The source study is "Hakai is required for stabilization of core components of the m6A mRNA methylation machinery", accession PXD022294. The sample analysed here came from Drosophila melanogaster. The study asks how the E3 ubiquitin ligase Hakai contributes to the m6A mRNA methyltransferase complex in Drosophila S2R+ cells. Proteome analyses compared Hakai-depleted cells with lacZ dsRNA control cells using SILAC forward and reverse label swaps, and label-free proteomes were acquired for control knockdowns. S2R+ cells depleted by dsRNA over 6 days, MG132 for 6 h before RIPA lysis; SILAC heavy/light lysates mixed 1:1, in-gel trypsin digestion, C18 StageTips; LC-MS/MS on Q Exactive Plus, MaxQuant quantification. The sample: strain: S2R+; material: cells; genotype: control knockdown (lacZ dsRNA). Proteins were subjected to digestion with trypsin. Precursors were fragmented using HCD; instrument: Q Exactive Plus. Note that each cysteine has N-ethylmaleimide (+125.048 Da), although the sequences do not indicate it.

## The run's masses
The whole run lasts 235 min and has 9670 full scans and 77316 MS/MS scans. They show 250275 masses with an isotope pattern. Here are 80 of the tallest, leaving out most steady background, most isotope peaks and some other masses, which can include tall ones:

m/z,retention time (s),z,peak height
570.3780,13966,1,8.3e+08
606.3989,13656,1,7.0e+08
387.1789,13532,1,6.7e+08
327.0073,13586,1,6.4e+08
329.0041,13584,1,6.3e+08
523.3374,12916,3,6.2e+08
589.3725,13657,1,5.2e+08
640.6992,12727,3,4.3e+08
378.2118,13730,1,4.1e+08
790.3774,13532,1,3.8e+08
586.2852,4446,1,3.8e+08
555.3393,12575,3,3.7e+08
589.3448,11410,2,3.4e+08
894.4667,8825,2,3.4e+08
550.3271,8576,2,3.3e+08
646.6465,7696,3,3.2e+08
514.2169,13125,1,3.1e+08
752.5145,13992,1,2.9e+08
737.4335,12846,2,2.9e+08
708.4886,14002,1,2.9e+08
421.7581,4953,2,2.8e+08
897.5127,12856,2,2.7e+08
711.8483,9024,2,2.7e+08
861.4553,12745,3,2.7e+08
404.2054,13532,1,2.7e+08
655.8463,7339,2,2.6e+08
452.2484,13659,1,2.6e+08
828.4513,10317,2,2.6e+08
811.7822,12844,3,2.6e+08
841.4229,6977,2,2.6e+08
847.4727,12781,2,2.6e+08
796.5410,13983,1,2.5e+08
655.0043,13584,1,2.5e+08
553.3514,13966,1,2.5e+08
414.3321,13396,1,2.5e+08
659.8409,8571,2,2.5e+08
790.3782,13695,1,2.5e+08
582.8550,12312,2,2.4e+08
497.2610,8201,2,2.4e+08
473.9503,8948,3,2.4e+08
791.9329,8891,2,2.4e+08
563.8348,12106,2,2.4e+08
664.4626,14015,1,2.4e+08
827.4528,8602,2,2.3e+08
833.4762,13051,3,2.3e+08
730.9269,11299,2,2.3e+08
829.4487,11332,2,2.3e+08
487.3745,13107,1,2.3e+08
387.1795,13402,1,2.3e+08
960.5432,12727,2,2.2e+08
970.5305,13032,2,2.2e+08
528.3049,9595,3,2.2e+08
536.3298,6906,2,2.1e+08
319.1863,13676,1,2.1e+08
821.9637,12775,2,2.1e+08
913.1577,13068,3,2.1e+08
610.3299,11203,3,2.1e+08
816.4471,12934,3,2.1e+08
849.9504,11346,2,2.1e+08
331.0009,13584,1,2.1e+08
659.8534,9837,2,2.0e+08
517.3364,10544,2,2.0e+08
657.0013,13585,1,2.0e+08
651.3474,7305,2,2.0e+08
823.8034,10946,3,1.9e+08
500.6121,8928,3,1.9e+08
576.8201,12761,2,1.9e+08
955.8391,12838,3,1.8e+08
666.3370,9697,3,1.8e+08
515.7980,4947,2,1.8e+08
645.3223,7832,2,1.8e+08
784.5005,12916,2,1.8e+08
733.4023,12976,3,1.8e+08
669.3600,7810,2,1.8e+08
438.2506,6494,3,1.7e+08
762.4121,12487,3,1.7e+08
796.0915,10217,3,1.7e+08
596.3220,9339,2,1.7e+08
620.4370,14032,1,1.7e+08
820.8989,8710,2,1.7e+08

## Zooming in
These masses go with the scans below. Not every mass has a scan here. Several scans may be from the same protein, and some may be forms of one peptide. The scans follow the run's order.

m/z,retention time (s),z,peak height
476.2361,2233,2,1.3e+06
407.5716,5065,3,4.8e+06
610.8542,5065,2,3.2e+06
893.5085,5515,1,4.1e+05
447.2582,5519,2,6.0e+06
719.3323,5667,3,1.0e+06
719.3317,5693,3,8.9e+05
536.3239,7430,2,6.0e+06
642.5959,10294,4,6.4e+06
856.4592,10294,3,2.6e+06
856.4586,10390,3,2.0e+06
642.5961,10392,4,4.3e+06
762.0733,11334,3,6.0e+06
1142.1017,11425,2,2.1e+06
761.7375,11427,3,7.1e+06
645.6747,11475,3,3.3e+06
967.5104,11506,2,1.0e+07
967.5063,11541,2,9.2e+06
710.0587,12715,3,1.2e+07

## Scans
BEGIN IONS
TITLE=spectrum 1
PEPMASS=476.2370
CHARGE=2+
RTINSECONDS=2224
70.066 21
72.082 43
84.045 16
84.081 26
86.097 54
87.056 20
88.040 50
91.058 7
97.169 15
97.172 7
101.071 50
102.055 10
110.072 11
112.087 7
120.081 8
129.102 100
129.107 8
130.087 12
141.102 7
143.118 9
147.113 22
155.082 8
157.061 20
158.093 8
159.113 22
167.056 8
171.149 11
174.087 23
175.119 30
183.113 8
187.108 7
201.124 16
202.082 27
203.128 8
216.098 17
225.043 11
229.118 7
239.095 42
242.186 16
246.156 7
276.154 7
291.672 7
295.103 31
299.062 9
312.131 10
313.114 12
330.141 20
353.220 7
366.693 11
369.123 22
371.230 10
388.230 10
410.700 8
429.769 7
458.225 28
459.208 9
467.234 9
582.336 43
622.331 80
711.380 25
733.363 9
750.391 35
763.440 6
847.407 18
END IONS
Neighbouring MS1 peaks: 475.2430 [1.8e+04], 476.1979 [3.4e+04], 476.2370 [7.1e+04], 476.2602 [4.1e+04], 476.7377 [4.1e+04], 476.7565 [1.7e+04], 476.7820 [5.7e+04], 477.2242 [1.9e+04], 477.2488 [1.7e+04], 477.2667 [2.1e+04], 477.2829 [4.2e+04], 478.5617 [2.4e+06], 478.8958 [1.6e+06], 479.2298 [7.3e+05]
Fragment assignments: [(622.331, "y5"), (101.071, "imm. Q"), (72.082, "imm. V"), (750.391, "y6"), (175.119, "y1"), (202.082, "b2"), (174.087, "a2"), (87.056, "a1"), (330.141, "b3"), (84.045, "imm. Q-NH3"), (313.114, "b3-NH3"), (366.693, "y6-H2O(2+)"), (312.131, "b3-H2O"), (388.230, "y3"), (733.363, "y6-NH3"), (467.234, "parent-H2O(2+)"), (158.093, "y1-NH3"), (410.700, "y7-NH3(2+)"), (120.081, "imm. F"), (112.087, "imm. R-NH3")]
Rank 1: NSQFSNVR
Confidence in the match: probable
Alternative assignments: none in contention
Source protein: Enhancer of mRNA-decapping protein 4 homolog (Ge-1, Q9VKK1)

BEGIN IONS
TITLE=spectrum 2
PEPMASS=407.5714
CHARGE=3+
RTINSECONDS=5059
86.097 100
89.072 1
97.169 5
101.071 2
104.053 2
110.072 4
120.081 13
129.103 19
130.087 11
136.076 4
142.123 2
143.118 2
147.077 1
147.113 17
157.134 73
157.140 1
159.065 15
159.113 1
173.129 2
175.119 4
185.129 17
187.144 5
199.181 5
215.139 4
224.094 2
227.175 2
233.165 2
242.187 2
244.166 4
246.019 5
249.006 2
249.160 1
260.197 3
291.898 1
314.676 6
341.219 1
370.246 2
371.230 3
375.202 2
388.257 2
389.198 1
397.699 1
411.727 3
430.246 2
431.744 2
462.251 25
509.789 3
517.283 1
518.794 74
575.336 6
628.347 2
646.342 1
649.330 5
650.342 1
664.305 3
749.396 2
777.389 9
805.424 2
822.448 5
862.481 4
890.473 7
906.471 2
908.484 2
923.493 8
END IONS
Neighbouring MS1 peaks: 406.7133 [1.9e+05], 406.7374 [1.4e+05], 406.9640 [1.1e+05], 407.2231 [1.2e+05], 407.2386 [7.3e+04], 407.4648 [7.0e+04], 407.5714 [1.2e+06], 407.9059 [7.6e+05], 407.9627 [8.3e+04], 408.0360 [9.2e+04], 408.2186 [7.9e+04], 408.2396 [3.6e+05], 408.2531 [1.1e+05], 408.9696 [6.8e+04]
Fragment assignments: [(86.097, "imm. L/I"), (518.794, "y8(2+)"), (157.134, "a2"), (462.251, "y7(2+)"), (129.103, "y1-H2O"), (185.129, "b2"), (147.113, "y1"), (130.087, "y1-NH3"), (923.493, "y7"), (575.336, "y9(2+)"), (199.181, "int II-CO"), (187.144, "int IT-CO"), (822.448, "y6"), (136.076, "imm. Y"), (215.139, "int IT"), (509.789, "y8-H2O(2+)"), (411.727, "y6(2+)"), (260.197, "y2"), (371.230, "y3-NH3"), (370.246, "y3-H2O"), (805.424, "y6-NH3"), (388.257, "y3"), (906.471, "y7-NH3"), (101.071, "imm. Q"), (227.175, "int II"), (242.187, "y2-H2O")]
Rank 1: AIITYRDQLK
Confidence in the match: secure
Alternative assignments: none in contention
Source protein: Enhancer of mRNA-decapping protein 4 homolog (Ge-1, Q9VKK1)

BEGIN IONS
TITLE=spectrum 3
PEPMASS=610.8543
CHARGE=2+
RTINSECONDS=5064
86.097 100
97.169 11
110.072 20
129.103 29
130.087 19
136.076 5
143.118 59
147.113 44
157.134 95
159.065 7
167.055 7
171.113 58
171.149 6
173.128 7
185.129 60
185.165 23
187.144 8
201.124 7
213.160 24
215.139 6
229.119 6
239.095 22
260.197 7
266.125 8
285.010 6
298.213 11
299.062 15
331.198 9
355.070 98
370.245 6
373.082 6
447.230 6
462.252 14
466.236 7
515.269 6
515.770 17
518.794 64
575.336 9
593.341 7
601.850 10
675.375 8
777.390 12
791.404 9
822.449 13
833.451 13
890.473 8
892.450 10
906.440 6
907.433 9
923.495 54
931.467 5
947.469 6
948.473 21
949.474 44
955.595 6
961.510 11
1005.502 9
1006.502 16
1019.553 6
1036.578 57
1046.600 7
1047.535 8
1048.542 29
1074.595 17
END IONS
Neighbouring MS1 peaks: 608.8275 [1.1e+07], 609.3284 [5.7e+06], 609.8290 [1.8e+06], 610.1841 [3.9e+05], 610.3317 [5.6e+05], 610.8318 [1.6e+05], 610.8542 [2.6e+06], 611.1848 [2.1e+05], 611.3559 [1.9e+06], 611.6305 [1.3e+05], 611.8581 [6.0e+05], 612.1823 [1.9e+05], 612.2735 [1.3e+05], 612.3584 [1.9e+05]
The same neutral mass as scan 2, at another charge and at about the same time. The peaks in common include that scan's b2, y1, y2, y6, y7, y7(2+), y8(2+) and y9(2+).
Fragment assignments: [(86.097, "imm. L/I"), (157.134, "a2"), (518.794, "y8(2+)"), (185.129, "b2"), (1036.578, "y8"), (923.495, "y7"), (147.113, "y1"), (129.103, "y1-H2O"), (130.087, "y1-NH3"), (1074.595, "b9"), (462.252, "y7(2+)"), (822.449, "y6"), (833.451, "b7"), (961.510, "b8"), (298.213, "b3"), (601.850, "parent-H2O(2+)"), (575.336, "y9(2+)"), (187.144, "int IT-CO"), (260.197, "y2"), (1046.600, "a9"), (1019.553, "y8-NH3"), (215.139, "int IT"), (370.245, "y3-H2O"), (136.076, "imm. Y")]
Rank 1: AIITYRDQLK
Confidence in the match: secure
Alternative assignments: none in contention
Source protein: Enhancer of mRNA-decapping protein 4 homolog (Ge-1, Q9VKK1)

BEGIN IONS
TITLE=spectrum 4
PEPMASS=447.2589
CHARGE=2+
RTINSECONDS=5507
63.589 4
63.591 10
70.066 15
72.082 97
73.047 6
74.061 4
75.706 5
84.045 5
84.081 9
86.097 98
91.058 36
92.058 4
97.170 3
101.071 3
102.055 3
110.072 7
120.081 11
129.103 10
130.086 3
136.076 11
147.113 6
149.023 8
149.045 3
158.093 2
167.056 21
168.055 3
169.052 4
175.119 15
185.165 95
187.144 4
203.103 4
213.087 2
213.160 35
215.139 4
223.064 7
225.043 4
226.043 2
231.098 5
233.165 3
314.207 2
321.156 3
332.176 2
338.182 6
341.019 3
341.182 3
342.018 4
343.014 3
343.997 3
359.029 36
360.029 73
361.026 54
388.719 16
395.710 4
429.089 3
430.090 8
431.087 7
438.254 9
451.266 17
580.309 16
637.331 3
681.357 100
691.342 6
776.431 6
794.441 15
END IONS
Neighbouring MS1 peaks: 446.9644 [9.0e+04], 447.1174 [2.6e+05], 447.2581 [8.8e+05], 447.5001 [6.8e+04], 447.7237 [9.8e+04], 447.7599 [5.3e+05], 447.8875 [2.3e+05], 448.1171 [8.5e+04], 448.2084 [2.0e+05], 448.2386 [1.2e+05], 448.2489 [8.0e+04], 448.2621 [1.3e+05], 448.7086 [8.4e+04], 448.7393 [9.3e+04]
Fragment assignments: [(681.357, "y5"), (86.097, "imm. L/I"), (72.082, "imm. V"), (185.165, "a2"), (213.160, "b2"), (451.266, "y3"), (388.719, "y6-H2O(2+)"), (580.309, "y4"), (794.441, "y6"), (175.119, "y1"), (136.076, "imm. Y"), (438.254, "parent-H2O(2+)"), (776.431, "y6-H2O"), (338.182, "y2"), (84.045, "imm. E-H2O"), (231.098, "int TE"), (215.139, "int LT"), (203.103, "int TE-CO"), (74.061, "imm. T"), (187.144, "int LT-CO"), (341.182, "y5(2+)"), (321.156, "y2-NH3"), (102.055, "imm. E"), (158.093, "y1-NH3"), (332.176, "y5-H2O(2+)"), (314.207, "b3"), (213.087, "int TE-H2O")]
Rank 1: VLTELYR
Confidence in the match: secure
Alternative assignments: none in contention
Source protein: Enhancer of mRNA-decapping protein 4 homolog (Ge-1, Q9VKK1)

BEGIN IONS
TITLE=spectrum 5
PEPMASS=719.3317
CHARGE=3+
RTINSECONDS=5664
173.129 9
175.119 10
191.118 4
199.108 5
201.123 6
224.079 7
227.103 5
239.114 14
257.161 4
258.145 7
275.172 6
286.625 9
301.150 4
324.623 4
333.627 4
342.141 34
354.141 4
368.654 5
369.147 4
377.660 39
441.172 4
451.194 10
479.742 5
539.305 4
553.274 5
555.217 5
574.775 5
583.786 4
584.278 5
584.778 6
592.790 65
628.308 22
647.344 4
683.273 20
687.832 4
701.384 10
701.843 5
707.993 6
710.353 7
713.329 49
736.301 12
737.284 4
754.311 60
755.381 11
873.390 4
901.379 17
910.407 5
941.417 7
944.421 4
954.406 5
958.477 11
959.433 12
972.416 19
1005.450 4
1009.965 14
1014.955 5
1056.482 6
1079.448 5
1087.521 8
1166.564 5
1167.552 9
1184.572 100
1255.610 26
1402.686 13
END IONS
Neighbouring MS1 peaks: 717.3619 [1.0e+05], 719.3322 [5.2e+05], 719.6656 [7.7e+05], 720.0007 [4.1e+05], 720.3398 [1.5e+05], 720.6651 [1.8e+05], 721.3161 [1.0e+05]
Fragment assignments: [(1184.572, "y9"), (592.790, "y9(2+)"), (754.311, "b7"), (713.329, "parent-H2O(3+)"), (377.660, "b7(2+)"), (342.141, "b6(2+)"), (1255.610, "y10"), (628.308, "y10(2+)"), (683.273, "b6"), (972.416, "b9"), (901.379, "b8"), (239.114, "b2"), (1009.965, "y17(2+)"), (1402.686, "y11"), (736.301, "b7-H2O"), (959.433, "y16(2+)"), (958.477, "y7"), (451.194, "b8(2+)"), (1167.552, "y9-NH3"), (1087.521, "y8"), (941.417, "b16(2+)"), (258.145, "y2-NH3"), (275.172, "y2"), (584.778, "y9-NH3(2+) M+1"), (368.654, "b7-H2O(2+)"), (701.843, "y11(2+)"), (954.406, "b9-H2O"), (199.108, "int PE-CO"), (584.278, "y9-NH3(2+)"), (555.217, "b5"), (479.742, "y7(2+)"), (1166.564, "y9-H2O"), (227.103, "int PE"), (737.284, "b7-NH3"), (1005.450, "b17(2+)"), (333.627, "b6-NH3(2+)"), (257.161, "y2-H2O"), (873.390, "a8"), (944.421, "a9"), (369.147, "b7-NH3(2+)"), (441.172, "b4"), (354.141, "b3"), (583.786, "y9-H2O(2+)")]
Rank 1: HTDSNQAFAPEGCRLEQK
Confidence in the match: secure
Alternative assignments: none in contention
Source protein: Enhancer of mRNA-decapping protein 4 homolog (Ge-1, Q9VKK1)

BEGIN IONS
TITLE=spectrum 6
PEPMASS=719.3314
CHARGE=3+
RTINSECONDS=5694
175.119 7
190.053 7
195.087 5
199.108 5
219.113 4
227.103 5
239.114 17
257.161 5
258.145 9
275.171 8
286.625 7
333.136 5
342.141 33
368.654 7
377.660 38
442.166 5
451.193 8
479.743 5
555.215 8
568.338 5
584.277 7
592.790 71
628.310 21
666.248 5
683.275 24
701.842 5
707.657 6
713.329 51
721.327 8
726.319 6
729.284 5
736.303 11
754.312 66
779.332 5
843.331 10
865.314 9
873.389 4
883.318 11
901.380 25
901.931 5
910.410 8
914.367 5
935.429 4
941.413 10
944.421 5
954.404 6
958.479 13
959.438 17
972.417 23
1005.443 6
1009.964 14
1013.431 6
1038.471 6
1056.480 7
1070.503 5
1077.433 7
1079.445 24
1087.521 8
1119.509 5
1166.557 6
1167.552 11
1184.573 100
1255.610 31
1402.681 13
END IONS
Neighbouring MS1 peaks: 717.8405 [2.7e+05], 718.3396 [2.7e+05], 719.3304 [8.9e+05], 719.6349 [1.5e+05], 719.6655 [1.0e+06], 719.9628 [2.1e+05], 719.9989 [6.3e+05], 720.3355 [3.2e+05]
The same precursor as scan 5 and at about the same time. The peaks in common include scan 5's y9, y9(2+), y10, y10(2+), y11, y11(2+), y16(2+) and y17(2+).
Fragment assignments: [(1184.573, "y9"), (592.790, "y9(2+)"), (754.312, "b7"), (713.329, "parent-H2O(3+)"), (377.660, "b7(2+)"), (342.141, "b6(2+)"), (1255.610, "y10"), (901.380, "b8"), (683.275, "b6"), (972.417, "b9"), (628.310, "y10(2+)"), (959.438, "y16(2+)"), (239.114, "b2"), (1009.964, "y17(2+)"), (958.479, "y7"), (1402.681, "y11"), (1167.552, "y9-NH3"), (736.303, "b7-H2O"), (941.413, "b16(2+)"), (258.145, "y2-NH3"), (555.215, "b5"), (451.193, "b8(2+)"), (1087.521, "y8"), (275.171, "y2"), (368.654, "b7-H2O(2+)"), (584.277, "y9-NH3(2+)"), (726.319, "a7"), (954.404, "b9-H2O"), (1005.443, "b17(2+)"), (1166.557, "y9-H2O"), (227.103, "int PE"), (479.743, "y7(2+)"), (901.931, "y15(2+)"), (701.842, "y11(2+)"), (1070.503, "y8-NH3"), (199.108, "int PE-CO"), (944.421, "a9"), (257.161, "y2-H2O"), (666.248, "b6-NH3"), (333.136, "b6-H2O(2+)"), (873.389, "a8"), (219.113, "int AF")]
Rank 1: HTDSNQAFAPEGCRLEQK
Confidence in the match: secure
Alternative assignments: none in contention
Source protein: Enhancer of mRNA-decapping protein 4 homolog (Ge-1, Q9VKK1)

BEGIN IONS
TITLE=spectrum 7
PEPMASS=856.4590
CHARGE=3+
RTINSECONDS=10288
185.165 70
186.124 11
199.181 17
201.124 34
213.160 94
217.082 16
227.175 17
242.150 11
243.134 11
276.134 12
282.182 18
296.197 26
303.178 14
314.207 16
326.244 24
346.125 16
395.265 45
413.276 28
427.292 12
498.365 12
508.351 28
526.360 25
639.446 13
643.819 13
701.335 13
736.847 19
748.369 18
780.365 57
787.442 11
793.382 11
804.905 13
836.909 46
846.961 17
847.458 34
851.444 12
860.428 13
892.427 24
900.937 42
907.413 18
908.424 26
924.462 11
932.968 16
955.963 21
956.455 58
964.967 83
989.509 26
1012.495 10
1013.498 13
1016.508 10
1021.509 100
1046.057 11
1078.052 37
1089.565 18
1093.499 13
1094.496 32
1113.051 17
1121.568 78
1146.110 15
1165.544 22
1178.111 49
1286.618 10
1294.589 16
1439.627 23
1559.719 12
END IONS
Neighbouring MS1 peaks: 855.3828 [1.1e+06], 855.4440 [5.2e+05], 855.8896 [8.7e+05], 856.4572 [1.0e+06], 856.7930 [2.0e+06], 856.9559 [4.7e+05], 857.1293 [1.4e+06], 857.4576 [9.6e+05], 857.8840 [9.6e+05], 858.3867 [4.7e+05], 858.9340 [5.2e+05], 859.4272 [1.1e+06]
Fragment assignments: [(1021.509, "y17(2+)"), (213.160, "b2"), (964.967, "y16(2+)"), (1121.568, "y19(2+)"), (185.165, "a2"), (956.455, "y16-NH3(2+)"), (780.365, "y13(2+)"), (1178.111, "y20(2+)"), (836.909, "y14(2+)"), (395.265, "b4-H2O"), (900.937, "y15(2+)"), (1078.052, "y18(2+)"), (201.124, "int LS"), (508.351, "b5-H2O"), (413.276, "b4"), (296.197, "int LLS-H2O"), (989.509, "y17-CH4SO(2+)"), (526.360, "b5"), (326.244, "b3"), (892.427, "y15-NH3(2+)"), (955.963, "y16-H2O(2+)"), (736.847, "y12(2+)"), (748.369, "y13-CH4SO(2+)"), (1089.565, "y19-CH4SO(2+)"), (199.181, "int LL-CO"), (227.175, "int LL"), (1113.051, "y19-NH3(2+)"), (932.968, "y16-CH4SO(2+)"), (314.207, "int LLS"), (1146.110, "y20-CH4SO(2+)"), (303.178, "y2"), (701.335, "y11(2+)"), (639.446, "b6"), (804.905, "y14-CH4SO(2+)"), (643.819, "y10(2+)"), (427.292, "int LLSL"), (1559.719, "y13"), (498.365, "a5"), (787.442, "y6"), (1046.057, "y18-CH4SO(2+)"), (243.134, "int EL"), (242.150, "int IQ"), (1286.618, "y10")]
Rank 1: VLLSLIQQISADM(ox)TNHNELKQR
Confidence in the match: secure
Alternative assignments: none in contention
Source protein: Enhancer of mRNA-decapping protein 4 homolog (Ge-1, Q9VKK1)

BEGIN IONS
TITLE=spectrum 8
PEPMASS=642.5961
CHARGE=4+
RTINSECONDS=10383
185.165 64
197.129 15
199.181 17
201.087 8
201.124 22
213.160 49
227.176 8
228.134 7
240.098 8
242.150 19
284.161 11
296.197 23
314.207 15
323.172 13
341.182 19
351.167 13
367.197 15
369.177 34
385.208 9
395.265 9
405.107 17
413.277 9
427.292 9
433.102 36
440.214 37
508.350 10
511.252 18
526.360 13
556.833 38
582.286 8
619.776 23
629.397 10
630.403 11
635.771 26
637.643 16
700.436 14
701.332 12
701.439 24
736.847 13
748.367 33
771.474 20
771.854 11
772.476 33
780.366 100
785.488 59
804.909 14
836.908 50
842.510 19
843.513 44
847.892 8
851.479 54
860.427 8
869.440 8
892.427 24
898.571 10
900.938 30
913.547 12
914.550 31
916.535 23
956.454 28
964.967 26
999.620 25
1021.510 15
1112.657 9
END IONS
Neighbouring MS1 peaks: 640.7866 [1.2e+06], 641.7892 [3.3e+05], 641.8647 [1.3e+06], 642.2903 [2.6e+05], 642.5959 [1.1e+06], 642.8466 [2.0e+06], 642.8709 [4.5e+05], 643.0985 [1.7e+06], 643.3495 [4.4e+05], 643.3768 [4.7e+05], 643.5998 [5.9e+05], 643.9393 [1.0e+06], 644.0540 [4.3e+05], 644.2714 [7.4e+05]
Same neutral mass as scan 7, in a different charge state, but 2 min later. The peaks in common include scan 7's b5, y11(2+), y12(2+), y13(2+), y14(2+), y15(2+), y16(2+) and y17(2+).
Fragment assignments: [(780.366, "y13(2+)"), (185.165, "a2"), (836.908, "y14(2+)"), (213.160, "b2"), (748.367, "y13-CH4SO(2+)"), (900.938, "y15(2+)"), (956.454, "y16-NH3(2+)"), (964.967, "y16(2+)"), (892.427, "y15-NH3(2+)"), (296.197, "int LLS-H2O"), (314.207, "int LLS"), (1021.510, "y17(2+)"), (804.909, "y14-CH4SO(2+)"), (736.847, "y12(2+)"), (526.360, "b5"), (701.332, "y11(2+)"), (771.854, "y13-NH3(2+)"), (508.350, "b5-H2O"), (395.265, "b4-H2O"), (427.292, "int LLSL"), (413.277, "b4")]
Rank 1: VLLSLIQQISADM(ox)TNHNELKQR
Confidence in the match: probable
Alternative assignments: none in contention
Source protein: Enhancer of mRNA-decapping protein 4 homolog (Ge-1, Q9VKK1)

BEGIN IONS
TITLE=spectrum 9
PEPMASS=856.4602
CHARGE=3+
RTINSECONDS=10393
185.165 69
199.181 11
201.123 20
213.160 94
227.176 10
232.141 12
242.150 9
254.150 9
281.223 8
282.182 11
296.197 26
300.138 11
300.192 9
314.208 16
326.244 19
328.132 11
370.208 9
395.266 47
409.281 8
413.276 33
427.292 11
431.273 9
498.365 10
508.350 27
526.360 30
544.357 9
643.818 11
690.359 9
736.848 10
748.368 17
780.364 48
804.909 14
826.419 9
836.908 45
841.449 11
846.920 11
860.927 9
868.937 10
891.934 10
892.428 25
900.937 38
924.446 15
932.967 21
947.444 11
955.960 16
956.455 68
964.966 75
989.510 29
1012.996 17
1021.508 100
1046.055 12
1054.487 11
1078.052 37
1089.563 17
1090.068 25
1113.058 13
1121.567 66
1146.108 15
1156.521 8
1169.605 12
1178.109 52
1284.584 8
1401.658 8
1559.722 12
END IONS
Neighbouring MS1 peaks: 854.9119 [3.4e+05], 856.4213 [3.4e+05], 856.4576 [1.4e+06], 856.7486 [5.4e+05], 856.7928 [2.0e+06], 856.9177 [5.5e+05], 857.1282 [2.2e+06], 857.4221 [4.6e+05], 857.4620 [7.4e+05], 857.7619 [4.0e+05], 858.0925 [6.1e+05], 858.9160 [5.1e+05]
Same neutral mass as scan 8, at another charge and at about the same time. Recurring here: that scan's b4, b5, y12(2+), y13(2+), y14(2+), y15(2+), y16(2+) and y17(2+).
Fragment assignments: [(1021.508, "y17(2+)"), (213.160, "b2"), (964.966, "y16(2+)"), (185.165, "a2"), (956.455, "y16-NH3(2+)"), (1121.567, "y19(2+)"), (1178.109, "y20(2+)"), (780.364, "y13(2+)"), (395.266, "b4-H2O"), (836.908, "y14(2+)"), (900.937, "y15(2+)"), (1078.052, "y18(2+)"), (413.276, "b4"), (526.360, "b5"), (989.510, "y17-CH4SO(2+)"), (508.350, "b5-H2O"), (296.197, "int LLS-H2O"), (892.428, "y15-NH3(2+)"), (1090.068, "y19-CH4SO(2+) M+1"), (932.967, "y16-CH4SO(2+)"), (201.123, "int LS"), (326.244, "b3"), (1012.996, "y17-NH3(2+)"), (748.368, "y13-CH4SO(2+)"), (1089.563, "y19-CH4SO(2+)"), (955.960, "y16-H2O(2+)"), (314.208, "int LLS"), (1146.108, "y20-CH4SO(2+)"), (804.909, "y14-CH4SO(2+)"), (1113.058, "y19-NH3(2+)"), (1169.605, "y20-NH3(2+)"), (1046.055, "y18-CH4SO(2+)"), (1559.722, "y13"), (199.181, "int LL-CO"), (427.292, "int LLSL"), (643.818, "y10(2+)"), (227.176, "int LL"), (736.848, "y12(2+)"), (868.937, "y15-CH4SO(2+)"), (891.934, "y15-H2O(2+)"), (498.365, "a5"), (242.150, "int IQ"), (544.357, "y4"), (370.208, "int IQQ"), (431.273, "y3"), (1401.658, "y11")]
Rank 1: VLLSLIQQISADM(ox)TNHNELKQR
Confidence in the match: secure
Alternative assignments: none in contention
Source protein: Enhancer of mRNA-decapping protein 4 homolog (Ge-1, Q9VKK1)

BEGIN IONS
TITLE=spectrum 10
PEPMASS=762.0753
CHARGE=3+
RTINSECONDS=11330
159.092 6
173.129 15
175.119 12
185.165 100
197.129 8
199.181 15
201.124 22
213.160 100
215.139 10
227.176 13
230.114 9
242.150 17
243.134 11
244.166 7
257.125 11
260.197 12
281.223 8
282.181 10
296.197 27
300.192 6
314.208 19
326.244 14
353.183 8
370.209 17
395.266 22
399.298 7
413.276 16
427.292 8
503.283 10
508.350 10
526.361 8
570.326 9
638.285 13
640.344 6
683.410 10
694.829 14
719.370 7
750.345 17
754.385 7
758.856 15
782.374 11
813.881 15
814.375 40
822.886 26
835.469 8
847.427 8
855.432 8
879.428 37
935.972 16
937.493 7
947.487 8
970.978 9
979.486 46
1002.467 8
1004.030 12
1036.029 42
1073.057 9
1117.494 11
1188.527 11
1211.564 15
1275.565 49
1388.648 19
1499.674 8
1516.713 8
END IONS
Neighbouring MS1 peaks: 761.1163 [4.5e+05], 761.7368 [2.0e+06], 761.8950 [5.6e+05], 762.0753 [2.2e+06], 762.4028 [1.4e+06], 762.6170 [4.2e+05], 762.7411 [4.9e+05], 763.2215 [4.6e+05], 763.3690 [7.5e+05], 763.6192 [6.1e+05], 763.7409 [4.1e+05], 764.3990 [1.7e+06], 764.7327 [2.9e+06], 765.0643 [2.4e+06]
Fragment assignments: [(213.160, "b2"), (185.165, "a2"), (1275.565, "y11"), (979.486, "y17(2+)"), (1036.029, "y18(2+)"), (814.375, "y14-NH3(2+)"), (879.428, "y15(2+)"), (296.197, "int LLS-H2O"), (822.886, "y14(2+)"), (201.124, "int LS"), (395.266, "b4-H2O"), (1388.648, "y12"), (314.208, "int LLS"), (370.209, "int IQQ"), (242.150, "int IQ"), (750.345, "y13-NH3(2+)"), (935.972, "y16(2+)"), (413.276, "b4"), (1211.564, "y11-CH4SO"), (199.181, "int LL-CO"), (813.881, "y14-H2O(2+)"), (173.129, "int LS-CO"), (758.856, "y13(2+)"), (326.244, "b3"), (694.829, "y12(2+)"), (227.176, "int LL"), (638.285, "y11(2+)"), (260.197, "y2"), (1004.030, "y18-CH4SO(2+)"), (257.125, "int QQ"), (1188.527, "y10"), (1117.494, "y9"), (243.134, "int EL"), (215.139, "int EL-CO"), (503.283, "y4"), (508.350, "b5-H2O"), (970.978, "y17-NH3(2+)"), (947.487, "y17-CH4SO(2+)"), (847.427, "y15-CH4SO(2+)"), (1499.674, "y13-NH3"), (1516.713, "y13"), (526.361, "b5"), (427.292, "int LLSL"), (1002.467, "y8"), (855.432, "y7"), (754.385, "y6"), (640.344, "y5")]
Rank 1: VLLSLIQQISADM(ox)TNHNELK with an M+1 precursor
Confidence in the match: secure
Alternative assignments: none in contention
Source protein: Enhancer of mRNA-decapping protein 4 homolog (Ge-1, Q9VKK1)

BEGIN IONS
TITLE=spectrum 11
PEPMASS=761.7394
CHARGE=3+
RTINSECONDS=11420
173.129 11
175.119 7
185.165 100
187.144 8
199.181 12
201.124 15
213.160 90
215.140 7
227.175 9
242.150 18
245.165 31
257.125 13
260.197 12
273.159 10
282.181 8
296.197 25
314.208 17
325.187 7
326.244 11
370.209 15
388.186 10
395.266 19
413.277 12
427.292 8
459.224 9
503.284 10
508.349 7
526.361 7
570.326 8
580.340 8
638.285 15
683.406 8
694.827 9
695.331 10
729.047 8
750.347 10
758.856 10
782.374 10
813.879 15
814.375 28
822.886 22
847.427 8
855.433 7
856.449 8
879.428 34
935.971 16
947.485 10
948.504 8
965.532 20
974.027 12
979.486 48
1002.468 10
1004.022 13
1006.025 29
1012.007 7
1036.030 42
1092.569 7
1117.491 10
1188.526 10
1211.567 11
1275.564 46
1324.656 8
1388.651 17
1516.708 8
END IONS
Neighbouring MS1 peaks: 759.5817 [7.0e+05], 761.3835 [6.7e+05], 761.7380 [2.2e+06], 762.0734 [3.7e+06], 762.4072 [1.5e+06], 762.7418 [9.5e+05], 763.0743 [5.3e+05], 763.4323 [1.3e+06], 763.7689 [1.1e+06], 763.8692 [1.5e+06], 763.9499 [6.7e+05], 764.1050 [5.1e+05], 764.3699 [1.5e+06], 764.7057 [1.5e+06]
Compared with scan 7, the neutral mass is about 284.16 Da lighter. The peaks in common include that scan's b2, b3, b4 and b5. Moved by the same mass, divided by the ion's charge: scan 7's y6 to 503.284 (y4 here), y10 to 1002.468 (y8 here), y13 to 1275.564 (y11 here), y13(2+) to 638.285 (y11(2+) here), y14(2+) to 694.827 (y12(2+) here).
Fragment assignments: [(185.165, "a2"), (213.160, "b2"), (979.486, "y17(2+)"), (1275.564, "y11"), (1036.030, "y18(2+)"), (879.428, "y15(2+)"), (814.375, "y14-NH3(2+)"), (296.197, "int LLS-H2O"), (822.886, "y14(2+)"), (395.266, "b4-H2O"), (242.150, "int IQ"), (1388.651, "y12"), (314.208, "int LLS"), (935.971, "y16(2+)"), (813.879, "y14-H2O(2+)"), (201.124, "int LS"), (638.285, "y11(2+)"), (370.209, "int IQQ"), (257.125, "int QQ"), (413.277, "b4"), (199.181, "int LL-CO"), (260.197, "y2"), (1211.567, "y11-CH4SO"), (326.244, "b3"), (173.129, "int LS-CO"), (947.485, "y17-CH4SO(2+)"), (758.856, "y13(2+)"), (1188.526, "y10"), (750.347, "y13-NH3(2+)"), (695.331, "y12(2+) M+1"), (1117.491, "y9"), (503.284, "y4"), (1002.468, "y8"), (227.175, "int LL"), (694.827, "y12(2+)"), (427.292, "int LLSL"), (847.427, "y15-CH4SO(2+)"), (1516.708, "y13"), (1324.656, "y12-CH4SO"), (508.349, "b5-H2O"), (526.361, "b5"), (855.433, "y7"), (1092.569, "y19(2+)")]
Rank 1: VLLSLIQQISADM(ox)TNHNELK
Confidence in the match: secure
Alternative assignments: none in contention
Source protein: Enhancer of mRNA-decapping protein 4 homolog (Ge-1, Q9VKK1)

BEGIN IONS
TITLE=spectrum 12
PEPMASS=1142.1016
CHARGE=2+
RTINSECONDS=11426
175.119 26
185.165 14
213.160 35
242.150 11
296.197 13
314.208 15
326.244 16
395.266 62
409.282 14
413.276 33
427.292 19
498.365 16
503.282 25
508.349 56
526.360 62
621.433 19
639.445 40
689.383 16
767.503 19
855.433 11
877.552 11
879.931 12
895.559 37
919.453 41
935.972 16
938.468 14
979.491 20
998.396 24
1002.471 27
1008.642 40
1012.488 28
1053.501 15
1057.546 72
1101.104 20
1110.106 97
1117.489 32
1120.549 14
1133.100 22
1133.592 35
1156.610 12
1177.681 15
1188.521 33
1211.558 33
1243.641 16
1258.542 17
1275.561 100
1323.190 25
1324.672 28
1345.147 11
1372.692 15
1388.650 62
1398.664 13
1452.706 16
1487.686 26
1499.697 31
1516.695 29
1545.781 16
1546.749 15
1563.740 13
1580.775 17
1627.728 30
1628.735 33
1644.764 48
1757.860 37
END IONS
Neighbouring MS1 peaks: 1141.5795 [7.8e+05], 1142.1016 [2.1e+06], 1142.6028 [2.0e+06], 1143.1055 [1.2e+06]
Same neutral mass as scan 11, at another charge and at about the same time. The peaks in common include that scan's y8, y9, y10, y11, y12, y13, y16(2+) and y17(2+).
Fragment assignments: [(1275.561, "y11"), (1110.106, "parent-CH4SO(2+)"), (1388.650, "y12"), (526.360, "b5"), (395.266, "b4-H2O"), (508.349, "b5-H2O"), (1644.764, "y14"), (1008.642, "b9"), (639.445, "b6"), (1757.860, "y15"), (895.559, "b8"), (213.160, "b2"), (1133.592, "parent-NH3(2+)"), (413.276, "b4"), (1211.558, "y11-CH4SO"), (1188.521, "y10"), (1628.735, "y14-NH3 M+1"), (1117.489, "y9"), (1499.697, "y13-NH3"), (1627.728, "y14-NH3"), (1516.695, "y13"), (1002.471, "y8"), (503.282, "y4"), (1133.100, "parent-H2O(2+)"), (979.491, "y17(2+)"), (621.433, "b6-H2O"), (427.292, "int LLSL"), (767.503, "b7"), (1580.775, "y14-CH4SO"), (1258.542, "y11-NH3"), (326.244, "b3"), (498.365, "a5"), (1452.706, "y13-CH4SO"), (935.972, "y16(2+)"), (314.208, "int LLS"), (1053.501, "y9-CH4SO"), (938.468, "y8-CH4SO"), (185.165, "a2"), (296.197, "int LLS-H2O"), (242.150, "int IQ"), (877.552, "b8-H2O"), (855.433, "y7")]
Rank 1: VLLSLIQQISADM(ox)TNHNELK
Confidence in the match: secure
Alternative assignments: none in contention
Source protein: Enhancer of mRNA-decapping protein 4 homolog (Ge-1, Q9VKK1)

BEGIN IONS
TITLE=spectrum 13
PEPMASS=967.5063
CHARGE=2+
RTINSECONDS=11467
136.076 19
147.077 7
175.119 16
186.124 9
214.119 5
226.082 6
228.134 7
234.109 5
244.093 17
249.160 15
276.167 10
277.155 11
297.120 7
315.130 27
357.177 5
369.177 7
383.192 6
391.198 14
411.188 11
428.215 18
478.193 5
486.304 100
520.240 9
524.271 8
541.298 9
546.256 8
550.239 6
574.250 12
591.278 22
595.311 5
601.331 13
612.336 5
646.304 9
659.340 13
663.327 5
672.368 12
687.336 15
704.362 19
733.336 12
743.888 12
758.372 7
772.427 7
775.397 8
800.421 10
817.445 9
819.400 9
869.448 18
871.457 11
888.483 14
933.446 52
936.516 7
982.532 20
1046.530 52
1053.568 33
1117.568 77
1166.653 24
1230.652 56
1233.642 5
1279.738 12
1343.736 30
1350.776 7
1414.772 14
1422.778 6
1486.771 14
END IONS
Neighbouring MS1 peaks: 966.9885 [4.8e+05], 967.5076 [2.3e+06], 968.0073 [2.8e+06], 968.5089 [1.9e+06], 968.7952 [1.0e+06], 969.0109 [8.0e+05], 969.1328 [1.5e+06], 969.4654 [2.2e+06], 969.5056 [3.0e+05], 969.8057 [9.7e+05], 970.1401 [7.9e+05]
Fragment assignments: [(486.304, "y4"), (1117.568, "y10"), (1230.652, "y11"), (1046.530, "y9"), (933.446, "y8"), (1053.568, "y10-CH4SO"), (1343.736, "y12"), (315.130, "int NEA"), (1166.653, "y11-CH4SO"), (591.278, "b5"), (982.532, "y9-CH4SO"), (704.362, "b6"), (136.076, "imm. Y"), (428.215, "int LNEA"), (869.448, "y8-CH4SO"), (244.093, "int NE"), (175.119, "y1"), (687.336, "b6-NH3"), (249.160, "a2"), (1414.772, "y13"), (888.483, "b8"), (391.198, "b3"), (601.331, "y5"), (1279.738, "y12-CH4SO"), (574.250, "b5-NH3"), (672.368, "y6"), (277.155, "b2"), (871.457, "b8-NH3"), (276.167, "y2"), (800.421, "b7-NH3"), (520.240, "b4"), (817.445, "b7"), (819.400, "y7"), (1350.776, "y13-CH4SO"), (228.134, "int LN"), (297.120, "int NEA-H2O"), (226.082, "int NE-H2O"), (357.177, "int LNE")]
Rank 1: YLNEALLAINM(ox)ADPITR
Confidence in the match: secure
Alternative assignments: none in contention
Source protein: Enhancer of mRNA-decapping protein 4 homolog (Ge-1, Q9VKK1)

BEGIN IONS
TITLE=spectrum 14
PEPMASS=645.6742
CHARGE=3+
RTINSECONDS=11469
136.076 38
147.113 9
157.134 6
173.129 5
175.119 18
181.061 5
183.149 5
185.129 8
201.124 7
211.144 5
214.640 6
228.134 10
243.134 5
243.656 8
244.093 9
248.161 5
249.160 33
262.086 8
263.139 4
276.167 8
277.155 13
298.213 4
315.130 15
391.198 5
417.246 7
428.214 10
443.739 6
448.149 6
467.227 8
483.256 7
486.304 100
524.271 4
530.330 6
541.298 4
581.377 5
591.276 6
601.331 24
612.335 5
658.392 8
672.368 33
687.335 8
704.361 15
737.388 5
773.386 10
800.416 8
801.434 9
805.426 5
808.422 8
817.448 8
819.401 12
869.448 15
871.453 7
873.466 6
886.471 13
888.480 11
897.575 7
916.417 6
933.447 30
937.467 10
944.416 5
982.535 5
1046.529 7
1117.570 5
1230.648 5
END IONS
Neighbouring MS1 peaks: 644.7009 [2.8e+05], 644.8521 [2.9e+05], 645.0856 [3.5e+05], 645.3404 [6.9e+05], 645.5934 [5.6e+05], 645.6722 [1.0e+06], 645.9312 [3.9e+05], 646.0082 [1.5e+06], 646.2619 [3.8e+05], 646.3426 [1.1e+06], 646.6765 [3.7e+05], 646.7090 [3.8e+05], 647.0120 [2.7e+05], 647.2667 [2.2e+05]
Fragment assignments: [(486.304, "y4"), (136.076, "imm. Y"), (672.368, "y6"), (249.160, "a2"), (933.447, "y8"), (601.331, "y5"), (175.119, "y1"), (315.130, "int NEA"), (869.448, "y8-CH4SO"), (704.361, "b6"), (277.155, "b2"), (819.401, "y7"), (888.480, "b8"), (428.214, "int LNEA"), (228.134, "int LN"), (244.093, "int NE"), (800.416, "b7-NH3"), (467.227, "y8(2+)"), (243.656, "y4(2+)"), (262.086, "int NM(ox)"), (687.335, "b6-NH3"), (276.167, "y2"), (185.129, "int AL"), (817.448, "b7"), (871.453, "b8-NH3"), (1046.529, "y9"), (591.276, "b5"), (916.417, "y8-NH3"), (448.149, "int NM(ox)AD"), (157.134, "int AL-CO"), (1117.570, "y10"), (183.149, "int PI-CO"), (391.198, "b3"), (211.144, "int PI"), (1230.648, "y11"), (982.535, "y9-CH4SO"), (298.213, "int ALL")]
Rank 1: YLNEALLAINM(ox)ADPITR with an M+1 precursor
Confidence in the match: secure
Alternative assignments: none in contention
Source protein: Enhancer of mRNA-decapping protein 4 homolog (Ge-1, Q9VKK1)

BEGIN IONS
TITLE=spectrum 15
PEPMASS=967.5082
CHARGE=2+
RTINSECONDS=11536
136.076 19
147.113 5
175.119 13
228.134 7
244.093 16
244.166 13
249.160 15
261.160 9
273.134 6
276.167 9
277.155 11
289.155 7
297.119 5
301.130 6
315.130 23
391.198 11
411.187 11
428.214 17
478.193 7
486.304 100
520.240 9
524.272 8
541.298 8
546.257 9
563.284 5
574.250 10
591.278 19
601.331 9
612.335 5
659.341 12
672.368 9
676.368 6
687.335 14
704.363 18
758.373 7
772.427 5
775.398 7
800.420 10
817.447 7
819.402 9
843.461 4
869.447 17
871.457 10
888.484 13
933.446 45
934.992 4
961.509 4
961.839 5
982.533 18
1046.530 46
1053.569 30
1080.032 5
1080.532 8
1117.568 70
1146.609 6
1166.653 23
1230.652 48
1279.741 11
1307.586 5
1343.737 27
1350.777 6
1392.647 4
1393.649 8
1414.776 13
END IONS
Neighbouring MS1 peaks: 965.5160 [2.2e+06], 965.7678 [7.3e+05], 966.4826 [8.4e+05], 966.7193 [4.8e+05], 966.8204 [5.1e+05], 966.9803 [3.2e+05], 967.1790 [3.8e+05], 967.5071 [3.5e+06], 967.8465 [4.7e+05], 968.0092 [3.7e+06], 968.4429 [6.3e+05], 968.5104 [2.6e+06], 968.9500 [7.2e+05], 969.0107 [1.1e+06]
The same precursor as scan 13. Recurring here: that scan's y6, y7, y8, y9, y10, y11, y12 and y13.
Fragment assignments: [(486.304, "y4"), (1117.568, "y10"), (1230.652, "y11"), (1046.530, "y9"), (933.446, "y8"), (1053.569, "y10-CH4SO"), (1343.737, "y12"), (1166.653, "y11-CH4SO"), (315.130, "int NEA"), (136.076, "imm. Y"), (591.278, "b5"), (982.533, "y9-CH4SO"), (704.363, "b6"), (428.214, "int LNEA"), (869.447, "y8-CH4SO"), (244.093, "int NE"), (249.160, "a2"), (687.335, "b6-NH3"), (175.119, "y1"), (888.484, "b8"), (1414.776, "y13"), (1279.741, "y12-CH4SO"), (277.155, "b2"), (391.198, "b3"), (574.250, "b5-NH3"), (871.457, "b8-NH3"), (800.420, "b7-NH3"), (819.402, "y7"), (601.331, "y5"), (276.167, "y2"), (520.240, "b4"), (672.368, "y6"), (817.447, "b7"), (228.134, "int LN"), (676.368, "a6"), (1350.777, "y13-CH4SO"), (297.119, "int NEA-H2O"), (563.284, "a5")]
Rank 1: YLNEALLAINM(ox)ADPITR
Confidence in the match: secure
Alternative assignments: none in contention
Source protein: Enhancer of mRNA-decapping protein 4 homolog (Ge-1, Q9VKK1)

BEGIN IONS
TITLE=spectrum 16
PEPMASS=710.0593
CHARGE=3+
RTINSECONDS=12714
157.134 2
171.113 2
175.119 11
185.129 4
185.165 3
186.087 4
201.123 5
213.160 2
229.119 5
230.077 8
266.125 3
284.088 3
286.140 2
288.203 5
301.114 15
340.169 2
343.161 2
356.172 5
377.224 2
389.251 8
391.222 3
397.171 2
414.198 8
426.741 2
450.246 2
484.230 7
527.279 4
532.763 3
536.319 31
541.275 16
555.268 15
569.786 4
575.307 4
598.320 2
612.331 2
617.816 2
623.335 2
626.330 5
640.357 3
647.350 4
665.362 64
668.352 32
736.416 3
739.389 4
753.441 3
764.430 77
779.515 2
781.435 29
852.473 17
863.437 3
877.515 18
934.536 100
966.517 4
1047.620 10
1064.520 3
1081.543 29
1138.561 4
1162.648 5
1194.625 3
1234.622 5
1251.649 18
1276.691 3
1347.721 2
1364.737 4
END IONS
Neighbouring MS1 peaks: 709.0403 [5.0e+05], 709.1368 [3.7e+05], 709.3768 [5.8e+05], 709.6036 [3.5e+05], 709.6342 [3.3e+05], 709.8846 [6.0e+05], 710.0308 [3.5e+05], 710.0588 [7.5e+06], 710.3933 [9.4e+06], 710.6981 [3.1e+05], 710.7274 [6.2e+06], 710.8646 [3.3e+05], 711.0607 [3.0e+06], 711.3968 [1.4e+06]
Fragment assignments: [(934.536, "y8"), (764.430, "y6"), (665.362, "y5"), (668.352, "b6"), (536.319, "y4"), (781.435, "b7"), (1081.543, "b10"), (1251.649, "b12"), (877.515, "y7"), (852.473, "b8"), (541.275, "b10(2+)"), (555.268, "b5"), (301.114, "int AND"), (175.119, "y1"), (1047.620, "y9"), (230.077, "int ND"), (414.198, "int LAND"), (389.251, "y3"), (484.230, "b4"), (201.123, "int DL-CO"), (1162.648, "y10"), (229.119, "int DL"), (356.172, "b3"), (626.330, "b12(2+)"), (288.203, "y2"), (1234.622, "b12-NH3"), (647.350, "y5-H2O"), (186.087, "int AN"), (966.517, "b9"), (185.129, "int AL"), (1364.737, "b13"), (185.165, "int LV-CO"), (640.357, "a6"), (1194.625, "b11"), (1276.691, "y11"), (266.125, "int HQ"), (753.441, "a7"), (1064.520, "b10-NH3"), (391.222, "b7(2+)"), (532.763, "b10-NH3(2+)"), (171.113, "int LG"), (1347.721, "y12"), (213.160, "int LV"), (617.816, "b12-NH3(2+)"), (426.741, "b8(2+)"), (343.161, "int NDL"), (286.140, "int DLG"), (450.246, "int HQAL"), (157.134, "int AL-CO")]
Rank 1: AFHQALLANDLGLVEFTLR
Confidence in the match: secure
Alternative assignments: none in contention
Source protein: Enhancer of mRNA-decapping protein 4 homolog (Ge-1, Q9VKK1)

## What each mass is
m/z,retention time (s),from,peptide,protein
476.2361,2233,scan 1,NSQFSNVR,Ge-1
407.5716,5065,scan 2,AIITYRDQLK,Ge-1
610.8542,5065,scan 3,AIITYRDQLK,Ge-1
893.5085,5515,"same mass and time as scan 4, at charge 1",VLTELYR,Ge-1
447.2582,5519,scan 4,VLTELYR,Ge-1
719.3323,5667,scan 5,HTDSNQAFAPEGCRLEQK,Ge-1
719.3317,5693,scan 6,HTDSNQAFAPEGCRLEQK,Ge-1
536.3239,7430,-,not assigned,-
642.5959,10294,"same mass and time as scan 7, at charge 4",VLLSLIQQISADM(ox)TNHNELKQR,Ge-1
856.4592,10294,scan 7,VLLSLIQQISADM(ox)TNHNELKQR,Ge-1
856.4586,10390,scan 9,VLLSLIQQISADM(ox)TNHNELKQR,Ge-1
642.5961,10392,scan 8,VLLSLIQQISADM(ox)TNHNELKQR,Ge-1
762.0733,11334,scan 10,VLLSLIQQISADM(ox)TNHNELK with an M+1 precursor,Ge-1
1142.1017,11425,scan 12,VLLSLIQQISADM(ox)TNHNELK,Ge-1
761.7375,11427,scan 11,VLLSLIQQISADM(ox)TNHNELK,Ge-1
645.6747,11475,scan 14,YLNEALLAINM(ox)ADPITR with an M+1 precursor,Ge-1
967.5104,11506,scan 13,YLNEALLAINM(ox)ADPITR,Ge-1
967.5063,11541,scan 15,YLNEALLAINM(ox)ADPITR,Ge-1
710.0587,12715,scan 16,AFHQALLANDLGLVEFTLR,Ge-1

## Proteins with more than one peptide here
- Scans 1, 2, 3, 4, 5, 6, 7, 8, 9, 10, 11, 12, 13, 14, 15 and 16: 8 peptides of Enhancer of mRNA-decapping protein 4 homolog (Ge-1, Q9VKK1). These scans cover residues 1234-1309, 1315-1321, 1333-1340 and 1345-1354 of its 1354 residues.